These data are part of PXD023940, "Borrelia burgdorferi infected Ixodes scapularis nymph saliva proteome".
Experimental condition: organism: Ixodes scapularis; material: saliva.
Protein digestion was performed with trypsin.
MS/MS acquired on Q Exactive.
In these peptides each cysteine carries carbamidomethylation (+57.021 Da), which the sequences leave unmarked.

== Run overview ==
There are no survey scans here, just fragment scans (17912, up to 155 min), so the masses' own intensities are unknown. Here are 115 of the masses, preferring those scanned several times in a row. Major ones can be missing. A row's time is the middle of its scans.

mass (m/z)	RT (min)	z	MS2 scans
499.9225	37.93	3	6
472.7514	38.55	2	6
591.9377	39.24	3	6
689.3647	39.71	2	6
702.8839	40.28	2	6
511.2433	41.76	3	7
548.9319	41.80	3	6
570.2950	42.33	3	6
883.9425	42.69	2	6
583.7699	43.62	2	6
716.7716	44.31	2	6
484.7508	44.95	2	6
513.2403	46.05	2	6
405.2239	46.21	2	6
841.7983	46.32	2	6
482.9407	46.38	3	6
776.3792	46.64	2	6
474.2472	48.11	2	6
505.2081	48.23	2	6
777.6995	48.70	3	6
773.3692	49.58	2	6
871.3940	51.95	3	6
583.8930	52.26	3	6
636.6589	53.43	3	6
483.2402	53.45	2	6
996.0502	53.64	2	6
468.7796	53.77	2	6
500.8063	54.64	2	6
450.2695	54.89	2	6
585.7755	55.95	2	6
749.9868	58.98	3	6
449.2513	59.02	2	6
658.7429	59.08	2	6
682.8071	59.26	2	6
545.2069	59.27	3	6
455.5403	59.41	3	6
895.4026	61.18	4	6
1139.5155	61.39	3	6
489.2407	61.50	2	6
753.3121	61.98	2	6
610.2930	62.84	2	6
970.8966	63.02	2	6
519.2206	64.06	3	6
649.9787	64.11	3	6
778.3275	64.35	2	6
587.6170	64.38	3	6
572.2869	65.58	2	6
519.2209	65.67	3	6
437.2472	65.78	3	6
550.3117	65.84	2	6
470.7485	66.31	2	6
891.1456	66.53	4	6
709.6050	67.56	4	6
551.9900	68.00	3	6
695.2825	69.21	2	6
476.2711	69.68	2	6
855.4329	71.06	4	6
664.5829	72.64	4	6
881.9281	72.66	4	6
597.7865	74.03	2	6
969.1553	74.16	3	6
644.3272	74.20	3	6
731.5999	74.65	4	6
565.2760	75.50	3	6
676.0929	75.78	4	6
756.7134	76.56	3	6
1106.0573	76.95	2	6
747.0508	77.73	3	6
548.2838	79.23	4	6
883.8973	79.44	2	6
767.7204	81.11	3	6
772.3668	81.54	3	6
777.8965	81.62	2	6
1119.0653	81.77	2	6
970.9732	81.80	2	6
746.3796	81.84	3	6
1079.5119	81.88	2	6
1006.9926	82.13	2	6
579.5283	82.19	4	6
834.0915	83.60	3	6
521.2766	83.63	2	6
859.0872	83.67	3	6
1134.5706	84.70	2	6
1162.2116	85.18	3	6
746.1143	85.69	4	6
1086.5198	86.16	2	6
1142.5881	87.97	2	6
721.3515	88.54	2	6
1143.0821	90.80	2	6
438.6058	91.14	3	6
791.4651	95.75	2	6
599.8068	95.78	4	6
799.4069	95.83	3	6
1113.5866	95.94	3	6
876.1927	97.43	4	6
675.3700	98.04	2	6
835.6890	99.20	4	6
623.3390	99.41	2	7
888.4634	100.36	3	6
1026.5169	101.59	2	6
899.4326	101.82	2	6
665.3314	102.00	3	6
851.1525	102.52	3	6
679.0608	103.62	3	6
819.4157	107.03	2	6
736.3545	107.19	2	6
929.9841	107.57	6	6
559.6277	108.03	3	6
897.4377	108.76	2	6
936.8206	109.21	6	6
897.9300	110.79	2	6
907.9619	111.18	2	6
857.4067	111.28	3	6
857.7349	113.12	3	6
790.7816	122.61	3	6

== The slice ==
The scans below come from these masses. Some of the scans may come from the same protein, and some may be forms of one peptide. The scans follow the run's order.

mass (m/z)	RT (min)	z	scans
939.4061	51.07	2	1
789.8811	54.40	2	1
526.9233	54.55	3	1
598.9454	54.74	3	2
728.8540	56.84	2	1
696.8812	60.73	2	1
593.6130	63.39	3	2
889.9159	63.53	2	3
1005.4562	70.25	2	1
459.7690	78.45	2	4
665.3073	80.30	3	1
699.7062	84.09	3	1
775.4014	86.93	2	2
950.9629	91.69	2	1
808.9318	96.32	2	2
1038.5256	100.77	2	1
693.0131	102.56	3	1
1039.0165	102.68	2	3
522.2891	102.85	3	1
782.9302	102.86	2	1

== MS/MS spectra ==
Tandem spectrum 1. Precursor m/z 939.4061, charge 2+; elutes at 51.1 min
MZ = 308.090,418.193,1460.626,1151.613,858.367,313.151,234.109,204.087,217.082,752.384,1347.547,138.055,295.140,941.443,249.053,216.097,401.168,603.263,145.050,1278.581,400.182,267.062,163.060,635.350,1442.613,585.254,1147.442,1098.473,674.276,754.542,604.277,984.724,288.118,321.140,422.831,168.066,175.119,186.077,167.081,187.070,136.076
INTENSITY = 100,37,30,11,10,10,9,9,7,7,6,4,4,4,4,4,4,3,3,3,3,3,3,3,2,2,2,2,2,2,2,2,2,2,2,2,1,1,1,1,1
Call: TDASEVKPCEDDLPSQS
Confidence: 0.99
Assigned peaks: y2-H2O (216.097) | b2 (217.082) | y2 (234.109) | b3 (288.118) | int PSQ-H2O (295.140) | int PSQ (313.151) | y3 (321.140) | y4-H2O (400.182) | y4-NH3 (401.168) | y4 (418.193) | b6-H2O (585.254) | b6 (603.263) | b12 2+ (674.276) | y10 (1147.442) | b12 (1347.547) | b13-H2O (1442.613) | b13 (1460.626)

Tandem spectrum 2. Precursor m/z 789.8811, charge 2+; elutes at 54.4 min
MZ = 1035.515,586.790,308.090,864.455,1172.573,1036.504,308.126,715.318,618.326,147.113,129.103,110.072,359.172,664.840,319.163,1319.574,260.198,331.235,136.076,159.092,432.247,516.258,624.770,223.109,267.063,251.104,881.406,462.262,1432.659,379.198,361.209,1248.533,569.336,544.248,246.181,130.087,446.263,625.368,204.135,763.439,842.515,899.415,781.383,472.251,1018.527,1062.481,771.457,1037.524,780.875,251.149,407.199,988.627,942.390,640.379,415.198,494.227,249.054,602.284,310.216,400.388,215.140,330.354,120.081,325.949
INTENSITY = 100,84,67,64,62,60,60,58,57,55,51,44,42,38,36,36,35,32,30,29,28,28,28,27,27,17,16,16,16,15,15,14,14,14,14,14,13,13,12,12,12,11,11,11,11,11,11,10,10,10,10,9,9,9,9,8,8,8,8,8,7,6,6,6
Call: SYGVHGNPSYADALK
Confidence: 0.99
Assigned peaks: imm. H (110.072) | y1-H2O (129.103) | y1-NH3 (130.087) | imm. Y (136.076) | y1 (147.113) | a2 (223.109) | b2 (251.104) | y2 (260.198) | b3 (308.126) | y3 (331.235) | a4 (379.198) | b4 (407.199) | y4 (446.263) | a5 (516.258) | b5 (544.248) | y11 2+ (586.790) | b12 2+ (624.770) | y13 2+ (664.840) | b7 (715.318) | precursor-H2O 2+ (780.875) | precursor-H2O 2+ isotope (781.383) | y8 (864.455) | b9 (899.415) | y10 (1035.515) | b10 (1062.481) | y11 (1172.573) | b12 (1248.533) | b13 (1319.574) | b14 (1432.659)

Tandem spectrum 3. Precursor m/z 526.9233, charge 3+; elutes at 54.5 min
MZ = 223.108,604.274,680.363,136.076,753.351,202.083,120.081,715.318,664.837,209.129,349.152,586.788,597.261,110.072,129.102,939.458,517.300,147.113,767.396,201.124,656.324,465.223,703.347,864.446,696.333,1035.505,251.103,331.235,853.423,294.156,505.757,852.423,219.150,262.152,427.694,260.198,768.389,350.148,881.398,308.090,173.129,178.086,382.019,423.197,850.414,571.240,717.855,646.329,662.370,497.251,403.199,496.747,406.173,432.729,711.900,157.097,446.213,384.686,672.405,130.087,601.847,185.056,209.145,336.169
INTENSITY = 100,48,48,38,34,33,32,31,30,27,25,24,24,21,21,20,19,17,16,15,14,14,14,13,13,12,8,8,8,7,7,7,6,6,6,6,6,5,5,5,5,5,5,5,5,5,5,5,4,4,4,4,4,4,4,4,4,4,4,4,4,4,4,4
The same neutral mass as scan 2, in a different charge state and at about the same time. Shared peaks include scan 2's b7, y1, y2, y3, y8, y10, y11 2+ and y13 2+.
Call: SYGVHGNPSYADALK
Confidence: 0.99
Assigned peaks: imm. H (110.072) | y1-H2O (129.102) | y1-NH3 (130.087) | imm. Y (136.076) | y1 (147.113) | int GV (157.097) | a2 (223.108) | b2 (251.103) | y2 (260.198) | int GVH (294.156) | y3 (331.235) | y8 2+ (432.729) | y5 (517.300) | y11 2+ (586.788) | y13-NH3 2+ (656.324) | y13 2+ (664.837) | y6 (680.363) | b7 (715.318) | y7 (767.396) | y8 (864.446) | b9-H2O (881.398) | y10 (1035.505)
Likely co-fragmented peptide: ISVGVGYDSR/2 at m/z 526.77, with b2 (201.124) | y2 (262.152) | y5 (597.261) | y6 (696.333) | y7 (753.351) | y8 (852.423) | y9 (939.458)

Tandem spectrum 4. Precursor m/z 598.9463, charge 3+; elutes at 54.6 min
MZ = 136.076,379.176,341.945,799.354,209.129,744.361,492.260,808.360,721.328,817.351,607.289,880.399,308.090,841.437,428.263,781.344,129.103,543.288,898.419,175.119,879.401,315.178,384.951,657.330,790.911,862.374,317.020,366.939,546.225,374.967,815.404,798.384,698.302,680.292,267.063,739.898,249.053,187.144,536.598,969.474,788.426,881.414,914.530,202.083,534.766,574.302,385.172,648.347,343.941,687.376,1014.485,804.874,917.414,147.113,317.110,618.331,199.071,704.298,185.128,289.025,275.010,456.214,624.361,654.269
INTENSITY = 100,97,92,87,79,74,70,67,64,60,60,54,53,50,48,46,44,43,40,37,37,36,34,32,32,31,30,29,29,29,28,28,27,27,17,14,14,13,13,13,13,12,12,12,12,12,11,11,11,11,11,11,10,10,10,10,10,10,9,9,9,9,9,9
Call: EDDDKLTVASNDLGM[Oxidation]R
Confidence: 0.99
Assigned peaks: y1 (175.119) | y3-CH4SO (315.178) | int SND (317.110) | y3 (379.176) | y4-CH4SO (428.263) | y4 (492.260) | y5-CH4SO (543.288) | y5 (607.289) | y6-CH4SO (657.330) | b6-H2O (698.302) | y6-NH3 (704.298) | y6 (721.328) | y7-CH4SO (744.361) | b7-H2O (799.354) | y7 (808.360) | y8-CH4SO (815.404) | b7 (817.351) | y8-NH3 (862.374) | y8 (879.401) | b8-H2O (898.419)

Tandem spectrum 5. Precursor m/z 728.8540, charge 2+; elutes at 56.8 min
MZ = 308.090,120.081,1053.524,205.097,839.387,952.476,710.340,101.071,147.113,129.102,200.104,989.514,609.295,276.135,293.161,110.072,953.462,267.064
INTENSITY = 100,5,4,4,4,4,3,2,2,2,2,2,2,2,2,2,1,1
Call: FGAQTLETSM[Oxidation]EVK
Confidence: 0.99
Assigned peaks: imm. Q (101.071) | imm. F (120.081) | y1-H2O (129.102) | y1 (147.113) | b2 (205.097) | b3 (276.135) | y5 (609.295) | y6 (710.340) | y7 (839.387) | y8 (952.476) | y9-CH4SO (989.514) | y9 (1053.524)

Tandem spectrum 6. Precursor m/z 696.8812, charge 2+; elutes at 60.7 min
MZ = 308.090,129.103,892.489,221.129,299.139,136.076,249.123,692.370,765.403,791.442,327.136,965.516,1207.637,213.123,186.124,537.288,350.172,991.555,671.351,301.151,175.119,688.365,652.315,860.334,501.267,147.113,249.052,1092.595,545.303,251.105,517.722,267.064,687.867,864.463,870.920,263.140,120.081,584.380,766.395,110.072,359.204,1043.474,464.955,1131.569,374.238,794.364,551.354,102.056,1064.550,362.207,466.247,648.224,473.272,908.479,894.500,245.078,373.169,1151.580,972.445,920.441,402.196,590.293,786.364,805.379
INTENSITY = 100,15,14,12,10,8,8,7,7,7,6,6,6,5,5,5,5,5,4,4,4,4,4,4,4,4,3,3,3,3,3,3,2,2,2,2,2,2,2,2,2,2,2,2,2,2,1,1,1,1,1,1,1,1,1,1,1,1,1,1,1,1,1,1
Call: GKDTVTVFSVSPR
Confidence: 0.99
Assigned peaks: imm. F (120.081) | y1 (175.119) | b2 (186.124) | b3 (301.151) | y3 (359.204) | b4 (402.196) | a5 (473.272) | b5 (501.267) | y5 (545.303) | precursor-H2O 2+ (687.867) | precursor-NH3 2+ (688.365) | y6 (692.370) | y7 (791.442) | y8 (892.489) | y9 (991.555) | y10 (1092.595) | y11 (1207.637)

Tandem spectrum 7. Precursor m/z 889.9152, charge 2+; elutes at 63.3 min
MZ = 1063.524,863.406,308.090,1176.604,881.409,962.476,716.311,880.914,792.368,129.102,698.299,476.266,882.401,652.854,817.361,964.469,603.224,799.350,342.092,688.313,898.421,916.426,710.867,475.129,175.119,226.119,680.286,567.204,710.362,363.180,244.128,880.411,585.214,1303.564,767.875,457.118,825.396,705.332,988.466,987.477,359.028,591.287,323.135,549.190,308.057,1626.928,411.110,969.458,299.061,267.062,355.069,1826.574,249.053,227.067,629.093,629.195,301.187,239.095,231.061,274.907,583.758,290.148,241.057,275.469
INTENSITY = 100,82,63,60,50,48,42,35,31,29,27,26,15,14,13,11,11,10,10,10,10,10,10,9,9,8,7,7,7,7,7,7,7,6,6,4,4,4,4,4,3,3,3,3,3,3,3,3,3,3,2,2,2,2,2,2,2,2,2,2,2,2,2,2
Compared with scan 4, the neutral mass is about 16.00 Da lighter. Recurring here: scan 4's b7 and y1. Moved by the same mass: scan 4's y3 to 363.180, y4 to 476.266, y5 to 591.287, y6 to 705.332, y7 to 792.368.
Call: EDDDKLTVASNDLGMR
Confidence: 0.99
Assigned peaks: y1 (175.119) | b2-H2O (227.067) | int DD (231.061) | int DK (244.128) | b3-H2O (342.092) | y3 (363.180) | b4-H2O (457.118) | b4 (475.129) | y4 (476.266) | b5-H2O (585.214) | y5 (591.287) | b5 (603.224) | y12 2+ (652.854) | y6-NH3 (688.313) | b6-H2O (698.299) | y6 (705.332) | y13 2+ (710.362) | y13 2+ isotope (710.867) | b6 (716.311) | y14 2+ (767.875) | y7 (792.368) | b7-H2O (799.350) | b7 (817.361) | y15 2+ (825.396) | y8 (863.406) | precursor-H2O 2+ (880.914) | precursor-NH3 2+ (881.409) | b8-H2O (898.421) | b8 (916.426) | y9 (962.476) | b9-H2O (969.458) | b9 (987.477) | y10 (1063.524) | y11 (1176.604) | b12 (1303.564)

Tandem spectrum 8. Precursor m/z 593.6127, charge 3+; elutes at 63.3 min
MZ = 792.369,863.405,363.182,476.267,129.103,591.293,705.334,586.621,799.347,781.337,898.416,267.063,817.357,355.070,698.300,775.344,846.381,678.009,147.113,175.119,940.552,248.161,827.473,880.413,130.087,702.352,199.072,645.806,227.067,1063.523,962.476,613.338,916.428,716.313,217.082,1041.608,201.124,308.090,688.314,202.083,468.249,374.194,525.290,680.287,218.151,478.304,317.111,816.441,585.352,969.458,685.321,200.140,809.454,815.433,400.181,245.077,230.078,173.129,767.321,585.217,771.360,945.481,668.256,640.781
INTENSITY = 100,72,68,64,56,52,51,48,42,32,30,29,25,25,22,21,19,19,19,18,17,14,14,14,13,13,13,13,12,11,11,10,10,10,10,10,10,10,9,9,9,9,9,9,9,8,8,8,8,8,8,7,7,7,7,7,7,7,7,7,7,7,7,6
Same neutral mass as scan 7, at another charge and at about the same time. Recurring here: that scan's y3, y4, y5, y6, y7, y8, y9 and y10.
Call: EDDDKLTVASNDLGMR
Confidence: 0.99
Assigned peaks: int TV-CO (173.129) | y1 (175.119) | int TV (201.124) | int SN (202.083) | a2 (217.082) | b2-H2O (227.067) | int ND (230.078) | b2 (245.077) | int SND (317.111) | y3 (363.182) | b7-H2O 2+ (400.181) | y4 (476.267) | b5-H2O (585.217) | y5 (591.293) | y6-NH3 (688.314) | b6-H2O (698.300) | y6 (705.334) | b6 (716.313) | y7-NH3 (775.344) | y7 (792.369) | b7-H2O (799.347) | b7 (817.357) | y8-NH3 (846.381) | y8 (863.405) | b8-H2O (898.416) | b8 (916.428) | y9 (962.476) | b9-H2O (969.458) | y10 (1063.523)

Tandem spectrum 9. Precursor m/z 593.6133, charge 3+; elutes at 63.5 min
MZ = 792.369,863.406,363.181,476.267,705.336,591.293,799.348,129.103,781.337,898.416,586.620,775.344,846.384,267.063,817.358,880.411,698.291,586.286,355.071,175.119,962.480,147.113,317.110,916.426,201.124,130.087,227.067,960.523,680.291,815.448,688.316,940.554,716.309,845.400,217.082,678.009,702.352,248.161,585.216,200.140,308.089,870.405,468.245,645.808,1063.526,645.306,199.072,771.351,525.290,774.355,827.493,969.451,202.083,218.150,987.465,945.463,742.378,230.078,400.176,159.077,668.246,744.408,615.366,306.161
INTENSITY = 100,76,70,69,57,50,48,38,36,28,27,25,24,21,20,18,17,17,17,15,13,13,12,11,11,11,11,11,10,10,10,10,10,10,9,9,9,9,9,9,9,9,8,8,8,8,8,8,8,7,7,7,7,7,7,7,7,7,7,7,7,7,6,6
The same precursor as scan 8 and at about the same time. Recurring here: scan 8's y3, y4, y5, y6, y7, y8, y9 and y10.
Call: EDDDKLTVASNDLGMR
Confidence: 0.99
Assigned peaks: int AS (159.077) | y1 (175.119) | int TV (201.124) | int SN (202.083) | a2 (217.082) | b2-H2O (227.067) | int ND (230.078) | y2 (306.161) | int SND (317.110) | y3 (363.181) | b7-H2O 2+ (400.176) | y4 (476.267) | b5-H2O (585.216) | y5 (591.293) | y6-NH3 (688.316) | y6 (705.336) | b6 (716.309) | y7-H2O (774.355) | y7-NH3 (775.344) | y7 (792.369) | b7-H2O (799.348) | b7 (817.358) | y8-H2O (845.400) | y8-NH3 (846.384) | y8 (863.406) | b8-H2O (898.416) | b8 (916.426) | y9 (962.480) | b9-H2O (969.451) | b9 (987.465) | y10 (1063.526)

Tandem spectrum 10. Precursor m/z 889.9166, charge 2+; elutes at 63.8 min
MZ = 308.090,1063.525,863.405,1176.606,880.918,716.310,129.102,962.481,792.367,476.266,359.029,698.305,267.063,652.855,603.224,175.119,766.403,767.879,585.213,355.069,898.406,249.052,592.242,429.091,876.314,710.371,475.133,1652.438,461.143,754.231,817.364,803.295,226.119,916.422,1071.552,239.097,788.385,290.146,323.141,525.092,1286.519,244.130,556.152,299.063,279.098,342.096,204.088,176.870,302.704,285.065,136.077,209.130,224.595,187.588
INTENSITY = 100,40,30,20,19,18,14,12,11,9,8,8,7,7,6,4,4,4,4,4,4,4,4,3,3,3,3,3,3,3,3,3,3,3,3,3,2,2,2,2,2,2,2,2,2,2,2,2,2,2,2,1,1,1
Same neutral mass as scan 9, in a different charge state and at about the same time. The peaks in common include scan 9's b7, b8, y1, y4, y7, y8, y9 and y10.
Call: EDDDKLTVASNDLGMR
Confidence: 0.99
Assigned peaks: y1 (175.119) | int DK (244.130) | b3-H2O (342.096) | b4 (475.133) | y4 (476.266) | b5-H2O (585.213) | b5 (603.224) | y12 2+ (652.855) | b6-H2O (698.305) | y13 2+ (710.371) | b6 (716.310) | y14 2+ (767.879) | y7 (792.367) | b7 (817.364) | y8 (863.405) | precursor-H2O 2+ (880.918) | b8-H2O (898.406) | b8 (916.422) | y9 (962.481) | y10 (1063.525) | y11 (1176.606) | b12-NH3 (1286.519)

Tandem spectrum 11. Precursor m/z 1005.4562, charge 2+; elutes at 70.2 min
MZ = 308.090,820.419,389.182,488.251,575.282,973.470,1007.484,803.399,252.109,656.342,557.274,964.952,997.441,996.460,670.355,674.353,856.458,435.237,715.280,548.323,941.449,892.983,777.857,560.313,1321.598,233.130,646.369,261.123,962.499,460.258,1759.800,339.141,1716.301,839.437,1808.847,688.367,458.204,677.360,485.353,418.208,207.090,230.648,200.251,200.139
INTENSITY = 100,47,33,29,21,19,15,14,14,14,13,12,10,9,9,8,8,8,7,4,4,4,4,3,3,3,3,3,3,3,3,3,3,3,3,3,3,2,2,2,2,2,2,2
Call: HNSFNDM[Oxidation]SVDVAELPYR
Confidence: 0.90
Assigned peaks: b2 (252.109) | b3 (339.141) | y3-NH3 (418.208) | y3 (435.237) | y4 (548.323) | y5 (677.360) | b6 (715.280) | y8 (962.499) | precursor-H2O 2+ (996.460) | y16-CH4SO (1808.847)

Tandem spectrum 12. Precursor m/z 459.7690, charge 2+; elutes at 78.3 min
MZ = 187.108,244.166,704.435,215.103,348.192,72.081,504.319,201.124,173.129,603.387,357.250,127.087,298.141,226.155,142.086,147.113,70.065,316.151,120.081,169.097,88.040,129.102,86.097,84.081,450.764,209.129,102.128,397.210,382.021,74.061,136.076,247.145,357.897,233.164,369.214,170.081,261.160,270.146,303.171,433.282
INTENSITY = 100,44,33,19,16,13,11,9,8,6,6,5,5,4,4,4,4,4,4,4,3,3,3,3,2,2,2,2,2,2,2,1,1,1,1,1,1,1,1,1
Call: DVTVFLPK
Confidence: 0.99
Assigned peaks: imm. P (70.065) | imm. V (72.081) | imm. T (74.061) | imm. K-NH3 (84.081) | imm. L/I (86.097) | a1 (88.040) | imm. F (120.081) | y1-H2O (129.102) | y1 (147.113) | int VT-CO (173.129) | a2 (187.108) | int VT (201.124) | b2 (215.103) | y2-H2O (226.155) | int FL-CO (233.164) | y2 (244.166) | int VF (247.145) | int FL (261.160) | b3-H2O (298.141) | b3 (316.151) | int TVF (348.192) | y3 (357.250) | b4-H2O (397.210) | precursor-H2O 2+ (450.764) | y4 (504.319) | y5 (603.387) | y6 (704.435)

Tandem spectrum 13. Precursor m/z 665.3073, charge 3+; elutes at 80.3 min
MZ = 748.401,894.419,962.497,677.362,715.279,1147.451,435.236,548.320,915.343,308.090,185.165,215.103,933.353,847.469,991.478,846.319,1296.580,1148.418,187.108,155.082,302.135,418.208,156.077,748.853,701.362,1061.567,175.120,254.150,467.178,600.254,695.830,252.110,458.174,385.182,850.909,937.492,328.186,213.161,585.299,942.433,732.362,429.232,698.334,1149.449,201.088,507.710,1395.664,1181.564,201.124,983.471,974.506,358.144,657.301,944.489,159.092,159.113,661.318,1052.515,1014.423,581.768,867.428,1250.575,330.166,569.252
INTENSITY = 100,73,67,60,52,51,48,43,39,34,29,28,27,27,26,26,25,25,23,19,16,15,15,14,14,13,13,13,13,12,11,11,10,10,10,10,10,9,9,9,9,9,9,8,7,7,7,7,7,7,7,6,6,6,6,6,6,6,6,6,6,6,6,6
Relative to scan 11, this peptide measures about 16.00 Da lighter. The peaks in common include that scan's b2, b6, y3, y4, y5 and y8.
Call: HNSFNDMSVDVAELPYR
Confidence: 0.99
Assigned peaks: int SV-CO (159.113) | y1 (175.120) | int SV (187.108) | int AE (201.088) | int VD (215.103) | b2 (252.110) | int SVD (302.135) | b6 2+ (358.144) | y3-NH3 (418.208) | y3 (435.236) | b8-H2O 2+ (458.174) | b8 2+ (467.178) | b9-H2O 2+ (507.710) | y4 (548.320) | b5 (600.254) | y5 (677.362) | b6 (715.279) | y6 (748.401) | b7 (846.319) | y7 (847.469) | b8-H2O (915.343) | b8 (933.353) | y8-H2O (944.489) | y8 (962.497) | y9 (1061.567) | b10 (1147.451)

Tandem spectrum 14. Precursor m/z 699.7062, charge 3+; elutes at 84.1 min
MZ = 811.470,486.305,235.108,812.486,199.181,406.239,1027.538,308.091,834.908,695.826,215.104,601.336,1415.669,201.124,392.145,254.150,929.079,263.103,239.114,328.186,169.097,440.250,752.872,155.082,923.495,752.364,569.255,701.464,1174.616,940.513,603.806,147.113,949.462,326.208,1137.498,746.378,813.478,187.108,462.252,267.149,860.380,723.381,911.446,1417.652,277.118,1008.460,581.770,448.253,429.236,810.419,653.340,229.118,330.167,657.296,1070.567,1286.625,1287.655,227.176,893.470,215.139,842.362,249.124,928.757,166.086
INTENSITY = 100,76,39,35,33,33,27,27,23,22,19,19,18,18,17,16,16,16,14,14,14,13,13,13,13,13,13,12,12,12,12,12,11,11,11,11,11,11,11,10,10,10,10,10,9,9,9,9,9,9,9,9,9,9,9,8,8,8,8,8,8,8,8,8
Call: THNKIESLFSEPLDPLTR
Confidence: 0.99
Assigned peaks: b2 (239.114) | int IES (330.167) | y7 2+ (406.239) | b8 2+ (462.252) | y4 (486.305) | y5 (601.336) | b6 (723.381) | b7 (810.419) | y7 (811.470) | b8 (923.495) | y8 (940.513) | y9 (1027.538) | b9 (1070.567) | y10 (1174.616)

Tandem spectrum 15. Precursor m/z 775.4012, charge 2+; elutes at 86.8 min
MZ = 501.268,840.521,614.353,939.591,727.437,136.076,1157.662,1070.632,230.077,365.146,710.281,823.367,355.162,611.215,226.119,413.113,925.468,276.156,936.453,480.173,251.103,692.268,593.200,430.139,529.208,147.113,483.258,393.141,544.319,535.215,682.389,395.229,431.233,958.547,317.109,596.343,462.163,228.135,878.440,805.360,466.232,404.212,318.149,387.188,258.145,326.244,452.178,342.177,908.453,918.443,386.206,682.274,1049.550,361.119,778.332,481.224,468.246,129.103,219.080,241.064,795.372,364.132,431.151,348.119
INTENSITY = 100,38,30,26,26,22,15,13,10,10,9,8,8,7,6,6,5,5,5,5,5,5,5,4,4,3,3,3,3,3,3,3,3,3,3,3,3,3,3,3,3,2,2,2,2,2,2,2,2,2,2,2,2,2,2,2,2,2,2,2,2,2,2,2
Call: GGDYSMVILLPQEK
Confidence: 0.99
Assigned peaks: y1-H2O (129.103) | imm. Y (136.076) | y1 (147.113) | int SM (219.080) | int PQ (226.119) | b3 (230.077) | int YS (251.103) | y2-H2O (258.145) | y2 (276.156) | int SMV (318.149) | int VIL (326.244) | int PQE (355.162) | a4 (365.146) | y3-H2O (386.206) | y3-NH3 (387.188) | b4 (393.141) | y3 (404.212) | int SMVI (431.233) | a5 (452.178) | b5-H2O (462.163) | int LPQE (468.246) | b5 (480.173) | y4-H2O (483.258) | y4 (501.268) | b6-H2O (593.200) | y5-H2O (596.343) | b6 (611.215) | y5 (614.353) | b7-H2O (692.268) | b7 (710.281) | y6 (727.437) | a8 (795.372) | b8-H2O (805.360) | b8 (823.367) | y7 (840.521) | a9 (908.453) | b9-H2O (918.443) | b9 (936.453) | y8 (939.591) | y9 (1070.632) | y10 (1157.662)

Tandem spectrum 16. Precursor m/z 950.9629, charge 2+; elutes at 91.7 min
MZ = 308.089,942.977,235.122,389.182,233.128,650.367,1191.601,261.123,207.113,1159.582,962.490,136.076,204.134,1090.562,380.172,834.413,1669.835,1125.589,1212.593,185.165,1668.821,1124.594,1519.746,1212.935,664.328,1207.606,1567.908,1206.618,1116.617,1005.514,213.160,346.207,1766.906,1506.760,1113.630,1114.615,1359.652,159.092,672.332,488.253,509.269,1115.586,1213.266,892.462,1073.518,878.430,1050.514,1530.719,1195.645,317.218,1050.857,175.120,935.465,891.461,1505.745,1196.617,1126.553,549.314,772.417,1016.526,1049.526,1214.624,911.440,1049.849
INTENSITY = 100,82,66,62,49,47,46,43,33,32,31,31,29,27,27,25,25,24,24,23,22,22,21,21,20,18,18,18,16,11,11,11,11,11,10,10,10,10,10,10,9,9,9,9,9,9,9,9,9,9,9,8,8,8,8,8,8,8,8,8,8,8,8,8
Call: SFFN[Deamidated]GGVTQAQVDTMIGK
Confidence: 0.95
Assigned peaks: y2 (204.134) | a2 (207.113) | y3 (317.218) | y5 (549.314) | y6 (664.328) | y8 (891.461) | y8 isotope (892.462) | y9 (962.490) | y10-NH3 (1073.518) | y10 (1090.562) | y11 (1191.601) | y15 (1519.746)

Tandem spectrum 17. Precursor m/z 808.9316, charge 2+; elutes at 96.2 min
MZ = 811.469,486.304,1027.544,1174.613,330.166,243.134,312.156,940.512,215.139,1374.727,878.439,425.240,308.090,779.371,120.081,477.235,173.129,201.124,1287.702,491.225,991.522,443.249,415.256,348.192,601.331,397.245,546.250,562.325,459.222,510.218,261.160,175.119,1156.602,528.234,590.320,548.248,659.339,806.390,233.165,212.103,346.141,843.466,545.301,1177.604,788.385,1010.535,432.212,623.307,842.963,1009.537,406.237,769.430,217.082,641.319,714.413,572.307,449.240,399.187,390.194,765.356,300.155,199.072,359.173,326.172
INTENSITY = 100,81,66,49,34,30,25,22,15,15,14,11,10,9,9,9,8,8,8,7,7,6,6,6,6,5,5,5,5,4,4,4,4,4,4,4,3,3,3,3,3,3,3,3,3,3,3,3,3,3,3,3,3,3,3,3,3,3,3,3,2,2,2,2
Compared with scan 14, this peptide measures about 480.25 Da lighter. Recurring here: that scan's y4, y5, y7, y7 2+, y8, y9 and y10. Shifted by that mass: that scan's b6 to 243.134 (b2 here), b7 to 330.166 (b3 here), b8 to 443.249 (b4 here), b9 to 590.320 (b5 here).
Call: IESLFSEPLDPLTR
Confidence: 0.99
Assigned peaks: imm. F (120.081) | int SL-CO (173.129) | y1 (175.119) | int ES-H2O (199.072) | int SL (201.124) | a2 (215.139) | int ES (217.082) | int LF-CO (233.165) | b2 (243.134) | int LF (261.160) | b3-H2O (312.156) | int PLD (326.172) | b3 (330.166) | int SLF (348.192) | y7 2+ (406.237) | a4 (415.256) | b4-H2O (425.240) | b4 (443.249) | int ESLF (477.235) | y4 (486.304) | a5 (562.325) | b5-H2O (572.307) | b5 (590.320) | y5 (601.331) | b6-H2O (659.339) | y6 (714.413) | b7-H2O (788.385) | b7 (806.390) | y7 (811.469) | y8 (940.512) | y9-H2O (1009.537) | y9-H2O isotope (1010.535) | y9 (1027.544) | y10-H2O (1156.602) | y10 (1174.613) | y11 (1287.702) | y12 (1374.727)

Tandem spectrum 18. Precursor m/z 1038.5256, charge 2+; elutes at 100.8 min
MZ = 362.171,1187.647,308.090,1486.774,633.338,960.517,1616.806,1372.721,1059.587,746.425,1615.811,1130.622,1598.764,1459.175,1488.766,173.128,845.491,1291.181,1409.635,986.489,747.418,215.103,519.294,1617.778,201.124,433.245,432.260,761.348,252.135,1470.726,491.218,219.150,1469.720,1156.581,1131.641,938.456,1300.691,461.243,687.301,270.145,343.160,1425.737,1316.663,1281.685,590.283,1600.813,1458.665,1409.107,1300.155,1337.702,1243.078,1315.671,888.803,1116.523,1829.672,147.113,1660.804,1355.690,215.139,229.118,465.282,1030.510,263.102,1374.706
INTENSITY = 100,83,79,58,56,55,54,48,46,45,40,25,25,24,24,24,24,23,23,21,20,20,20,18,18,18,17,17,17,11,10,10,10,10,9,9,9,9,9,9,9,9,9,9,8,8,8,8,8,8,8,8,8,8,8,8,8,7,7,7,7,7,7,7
Call: VDFVENGQGAVDVINSWVK
Confidence: 0.99
Assigned peaks: y1 (147.113) | int VE-CO (201.124) | b2 (215.103) | int VE (229.118) | int DF (263.102) | int VEN (343.160) | b3 (362.171) | y3 (432.260) | a4 (433.245) | b4 (461.243) | int DFVE (491.218) | y4 (519.294) | b5 (590.283) | y5 (633.338) | b6-NH3 (687.301) | y6 (746.425) | b7 (761.348) | y7 (845.491) | y8 (960.517) | y9 (1059.587) | b11 (1116.523) | y10 (1130.622) | y11 (1187.647) | y13-NH3 (1355.690) | y13 (1372.721) | y14 (1486.774) | y15 (1615.811) | y15 isotope (1616.806)

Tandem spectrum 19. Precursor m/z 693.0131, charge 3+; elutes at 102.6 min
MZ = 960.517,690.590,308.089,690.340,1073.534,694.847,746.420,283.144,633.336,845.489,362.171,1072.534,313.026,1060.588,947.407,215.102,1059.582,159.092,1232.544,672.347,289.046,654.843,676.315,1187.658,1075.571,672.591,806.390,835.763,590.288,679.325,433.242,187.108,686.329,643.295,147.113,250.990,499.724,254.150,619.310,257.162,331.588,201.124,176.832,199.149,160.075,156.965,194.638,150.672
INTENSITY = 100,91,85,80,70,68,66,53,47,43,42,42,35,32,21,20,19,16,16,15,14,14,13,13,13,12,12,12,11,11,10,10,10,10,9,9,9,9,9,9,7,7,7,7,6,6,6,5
Relative to scan 18, this peptide measures about 0.98 Da heavier. Recurring here: that scan's b3, b5, y1, y5, y6, y7, y8 and y9.
Call: VDFVEN[Deamidated]GQGAVDVINSWVK
Confidence: 0.85
Runners-up: something unlisted (prob. 0.15)
Assigned peaks: y1 (147.113) | imm. W (159.092) | a2 (187.108) | b2 (215.102) | b3 (362.171) | b5 (590.288) | y5 (633.336) | y6 (746.420) | y7 (845.489) | b9 (947.407) | y8 (960.517) | y9 (1059.582) | b12 (1232.544)

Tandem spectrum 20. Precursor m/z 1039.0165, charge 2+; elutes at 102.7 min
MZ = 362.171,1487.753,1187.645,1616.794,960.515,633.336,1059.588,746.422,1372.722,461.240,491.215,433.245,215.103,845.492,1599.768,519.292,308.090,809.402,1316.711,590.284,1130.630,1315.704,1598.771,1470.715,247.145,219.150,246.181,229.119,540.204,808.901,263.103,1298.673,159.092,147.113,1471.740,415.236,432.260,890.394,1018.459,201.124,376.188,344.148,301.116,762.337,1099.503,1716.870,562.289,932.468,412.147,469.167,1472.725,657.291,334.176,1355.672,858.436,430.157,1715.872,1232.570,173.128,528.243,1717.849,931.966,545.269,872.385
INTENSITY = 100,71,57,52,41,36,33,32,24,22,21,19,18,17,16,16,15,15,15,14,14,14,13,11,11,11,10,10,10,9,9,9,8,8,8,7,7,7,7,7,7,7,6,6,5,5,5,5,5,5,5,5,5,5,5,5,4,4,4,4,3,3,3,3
The same neutral mass as scan 19, in a different charge state and at about the same time. Shared peaks include that scan's b3, b5, y1, y5, y6, y7, y8 and y9.
Call: VDFVEN[Deamidated]GQGAVDVINSWVK
Confidence: 0.99
Assigned peaks: y1 (147.113) | imm. W (159.092) | int VE-CO (201.124) | b2 (215.103) | int FV-CO (219.150) | int VE (229.119) | y2 (246.181) | int FV (247.145) | int DF (263.103) | int N[Deamidated]GQ (301.116) | a3 (334.176) | int VEN[Deamidated] (344.148) | b3 (362.171) | int FVE (376.188) | y3-NH3 (415.236) | int EN[Deamidated]GQ (430.157) | y3 (432.260) | a4 (433.245) | b4 (461.240) | int DFVE (491.215) | y4 (519.292) | a5 (562.289) | b5 (590.284) | y5 (633.336) | y6 (746.422) | b7 (762.337) | y15 2+ (808.901) | y15 2+ isotope (809.402) | y7 (845.492) | y16 2+ (858.436) | b8-H2O (872.385) | b8 (890.394) | y17 2+ (931.966) | y17 2+ isotope (932.468) | y8 (960.515) | b10 (1018.459) | y9 (1059.588) | b11-H2O (1099.503) | y10 (1130.630) | y11 (1187.645) | y12-NH3 (1298.673) | y12 (1315.704) | y12 isotope (1316.711) | y13 (1372.722) | y14-NH3 (1470.715) | y14 (1487.753) | y15-H2O (1598.771) | y15-NH3 (1599.768) | y15 (1616.794) | y16 (1715.872) | y16 isotope (1716.870)

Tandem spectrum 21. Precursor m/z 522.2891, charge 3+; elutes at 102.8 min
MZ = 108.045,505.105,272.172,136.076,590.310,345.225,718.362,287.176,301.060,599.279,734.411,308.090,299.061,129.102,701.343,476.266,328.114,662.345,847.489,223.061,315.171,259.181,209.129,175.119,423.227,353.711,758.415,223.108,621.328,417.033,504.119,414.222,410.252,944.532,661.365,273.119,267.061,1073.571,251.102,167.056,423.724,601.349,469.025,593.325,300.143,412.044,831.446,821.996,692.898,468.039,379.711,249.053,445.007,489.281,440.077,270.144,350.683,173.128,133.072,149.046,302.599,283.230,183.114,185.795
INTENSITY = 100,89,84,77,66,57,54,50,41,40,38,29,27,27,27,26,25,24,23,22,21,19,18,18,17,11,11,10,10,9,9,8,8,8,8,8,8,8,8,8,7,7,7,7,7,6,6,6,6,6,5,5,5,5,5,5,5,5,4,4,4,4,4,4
Call: YSLKEILQNMGIR
Confidence: 0.99
Assigned peaks: imm. Y (136.076) | y1 (175.119) | a2 (223.108) | b2 (251.102) | y3 (345.225) | y4 (476.266) | y5 (590.310) | y10 2+ (601.349) | b5 (621.328) | y12-NH3 2+ (692.898) | y6-NH3 (701.343) | y6 (718.362) | b6 (734.411) | y7 (831.446) | b7 (847.489) | y8 (944.532) | y9 (1073.571)

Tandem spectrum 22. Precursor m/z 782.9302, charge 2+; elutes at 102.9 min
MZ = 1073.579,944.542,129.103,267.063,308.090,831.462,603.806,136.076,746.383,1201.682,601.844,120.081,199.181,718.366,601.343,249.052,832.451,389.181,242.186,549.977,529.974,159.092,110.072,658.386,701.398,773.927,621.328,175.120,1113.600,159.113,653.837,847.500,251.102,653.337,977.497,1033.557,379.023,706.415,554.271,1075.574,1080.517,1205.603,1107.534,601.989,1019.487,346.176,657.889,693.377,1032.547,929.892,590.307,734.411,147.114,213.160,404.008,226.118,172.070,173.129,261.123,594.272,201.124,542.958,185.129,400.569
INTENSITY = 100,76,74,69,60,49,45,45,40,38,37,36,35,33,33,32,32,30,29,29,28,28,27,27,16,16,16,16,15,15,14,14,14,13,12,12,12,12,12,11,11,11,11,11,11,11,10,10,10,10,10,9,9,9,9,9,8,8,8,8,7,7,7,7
Same neutral mass as scan 21, in a different charge state and at about the same time. The peaks in common include scan 21's b7, y1, y5, y6, y7, y8, y9 and y10 2+.
Call: YSLKEILQNMGIR
Confidence: 0.99
Assigned peaks: imm. Y (136.076) | y1 (175.120) | b2 (251.102) | b3-H2O (346.176) | y5 (590.307) | y10 2+ (601.343) | y10 2+ isotope (601.844) | b5 (621.328) | y11 2+ (657.889) | y12 2+ (701.398) | a6 (706.415) | y6 (718.366) | b6 (734.411) | precursor-H2O 2+ (773.927) | y7 (831.462) | b7 (847.500) | y8 (944.542) | y9 (1073.579) | y10 (1201.682)

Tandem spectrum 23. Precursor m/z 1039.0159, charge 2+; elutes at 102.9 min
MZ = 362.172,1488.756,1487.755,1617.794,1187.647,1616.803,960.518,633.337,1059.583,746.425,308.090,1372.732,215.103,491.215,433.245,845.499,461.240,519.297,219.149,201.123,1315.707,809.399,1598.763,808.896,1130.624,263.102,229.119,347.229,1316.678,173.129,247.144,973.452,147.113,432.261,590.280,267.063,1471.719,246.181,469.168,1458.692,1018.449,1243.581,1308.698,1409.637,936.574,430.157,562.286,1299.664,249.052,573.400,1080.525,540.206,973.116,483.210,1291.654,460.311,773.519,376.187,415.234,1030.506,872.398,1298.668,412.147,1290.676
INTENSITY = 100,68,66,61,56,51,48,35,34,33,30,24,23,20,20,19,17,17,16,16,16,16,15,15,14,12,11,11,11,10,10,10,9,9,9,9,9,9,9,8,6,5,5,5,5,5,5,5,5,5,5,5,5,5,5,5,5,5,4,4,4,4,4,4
The same neutral mass as scan 19, in a different charge state and at about the same time. The peaks in common include that scan's b3, b5, y1, y5, y6, y7, y8 and y9.
Call: VDFVEN[Deamidated]GQGAVDVINSWVK
Confidence: 0.99
Assigned peaks: y1 (147.113) | int VE-CO (201.123) | b2 (215.103) | int FV-CO (219.149) | int VE (229.119) | y2 (246.181) | int FV (247.144) | int DF (263.102) | b3 (362.172) | int FVE (376.187) | y3-NH3 (415.234) | int EN[Deamidated]GQ (430.157) | y3 (432.261) | a4 (433.245) | b4 (461.240) | int DFVE (491.215) | y4 (519.297) | a5 (562.286) | b5 (590.280) | y5 (633.337) | y6 (746.425) | y15 2+ (808.896) | y15 2+ isotope (809.399) | y7 (845.499) | y8 (960.518) | b10 (1018.449) | precursor-NH3 2+ (1030.506) | y9 (1059.583) | y10 (1130.624) | y11 (1187.647) | y12-NH3 (1298.668) | y12-NH3 isotope (1299.664) | y12 (1315.707) | y13 (1372.732) | y14 (1487.755) | y14 isotope (1488.756) | y15-H2O (1598.763) | y15 (1616.803) | y15 isotope (1617.794)

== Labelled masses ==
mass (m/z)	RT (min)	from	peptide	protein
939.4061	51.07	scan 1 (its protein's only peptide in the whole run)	TDASEVKPCEDDLPSQS	CEP112 (rests on one peptide)
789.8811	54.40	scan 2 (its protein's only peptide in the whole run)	SYGVHGNPSYADALK	Uncharacterized protein (B7Q6K2) (rests on one peptide)
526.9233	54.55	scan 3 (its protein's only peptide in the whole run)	SYGVHGNPSYADALK	Uncharacterized protein (B7Q6K2) (rests on one peptide)
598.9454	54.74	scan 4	EDDDKLTVASNDLGM[Oxidation]R	Secreted salivary gland peptide, putative (B7QL34)
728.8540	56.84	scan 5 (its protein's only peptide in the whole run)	FGAQTLETSM[Oxidation]EVK	Secreted mucin MUC17, putative (B7P4B9) (rests on one peptide)
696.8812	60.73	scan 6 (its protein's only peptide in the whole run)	GKDTVTVFSVSPR	Secreted protein, putative (B7Q6E1) (rests on one peptide)
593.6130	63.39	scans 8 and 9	EDDDKLTVASNDLGMR	Secreted salivary gland peptide, putative (B7QL34)
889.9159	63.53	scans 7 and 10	EDDDKLTVASNDLGMR	Secreted salivary gland peptide, putative (B7QL34)
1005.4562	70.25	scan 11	HNSFNDM[Oxidation]SVDVAELPYR	Secreted salivary gland peptide, putative (B7QL34)
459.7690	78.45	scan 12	DVTVFLPK	Secreted salivary gland peptide, putative (B7QL34)
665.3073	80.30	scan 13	HNSFNDMSVDVAELPYR	Secreted salivary gland peptide, putative (B7QL34)
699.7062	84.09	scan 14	THNKIESLFSEPLDPLTR	Secreted salivary gland peptide, putative (B7QL34)
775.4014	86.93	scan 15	GGDYSMVILLPQEK	Secreted salivary gland peptide, putative (B7QL34)
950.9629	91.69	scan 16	SFFN[Deamidated]GGVTQAQVDTMIGK	Secreted salivary gland peptide, putative (B7QL34)
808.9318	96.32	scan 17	IESLFSEPLDPLTR	Secreted salivary gland peptide, putative (B7QL34)
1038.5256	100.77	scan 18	VDFVENGQGAVDVINSWVK	Secreted salivary gland peptide, putative (B7QL34)
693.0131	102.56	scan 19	VDFVEN[Deamidated]GQGAVDVINSWVK	Secreted salivary gland peptide, putative (B7QL34)
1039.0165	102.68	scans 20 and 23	VDFVEN[Deamidated]GQGAVDVINSWVK	Secreted salivary gland peptide, putative (B7QL34)
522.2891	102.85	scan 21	YSLKEILQNMGIR	Secreted salivary gland peptide, putative (B7QL34)
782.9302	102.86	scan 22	YSLKEILQNMGIR	Secreted salivary gland peptide, putative (B7QL34)

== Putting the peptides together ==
- Scans 4, 7, 8, 9, 10, 11, 12, 13, 14, 15, 16, 17, 18, 19, 20, 21, 22 and 23: 9 peptides of Secreted salivary gland peptide, putative (IscW_ISCW023620, B7QL34). These scans cover residues 17-32, 140-158, 161-178, 204-221, 226-256, 282-289 and 296-308 of its 393 residues.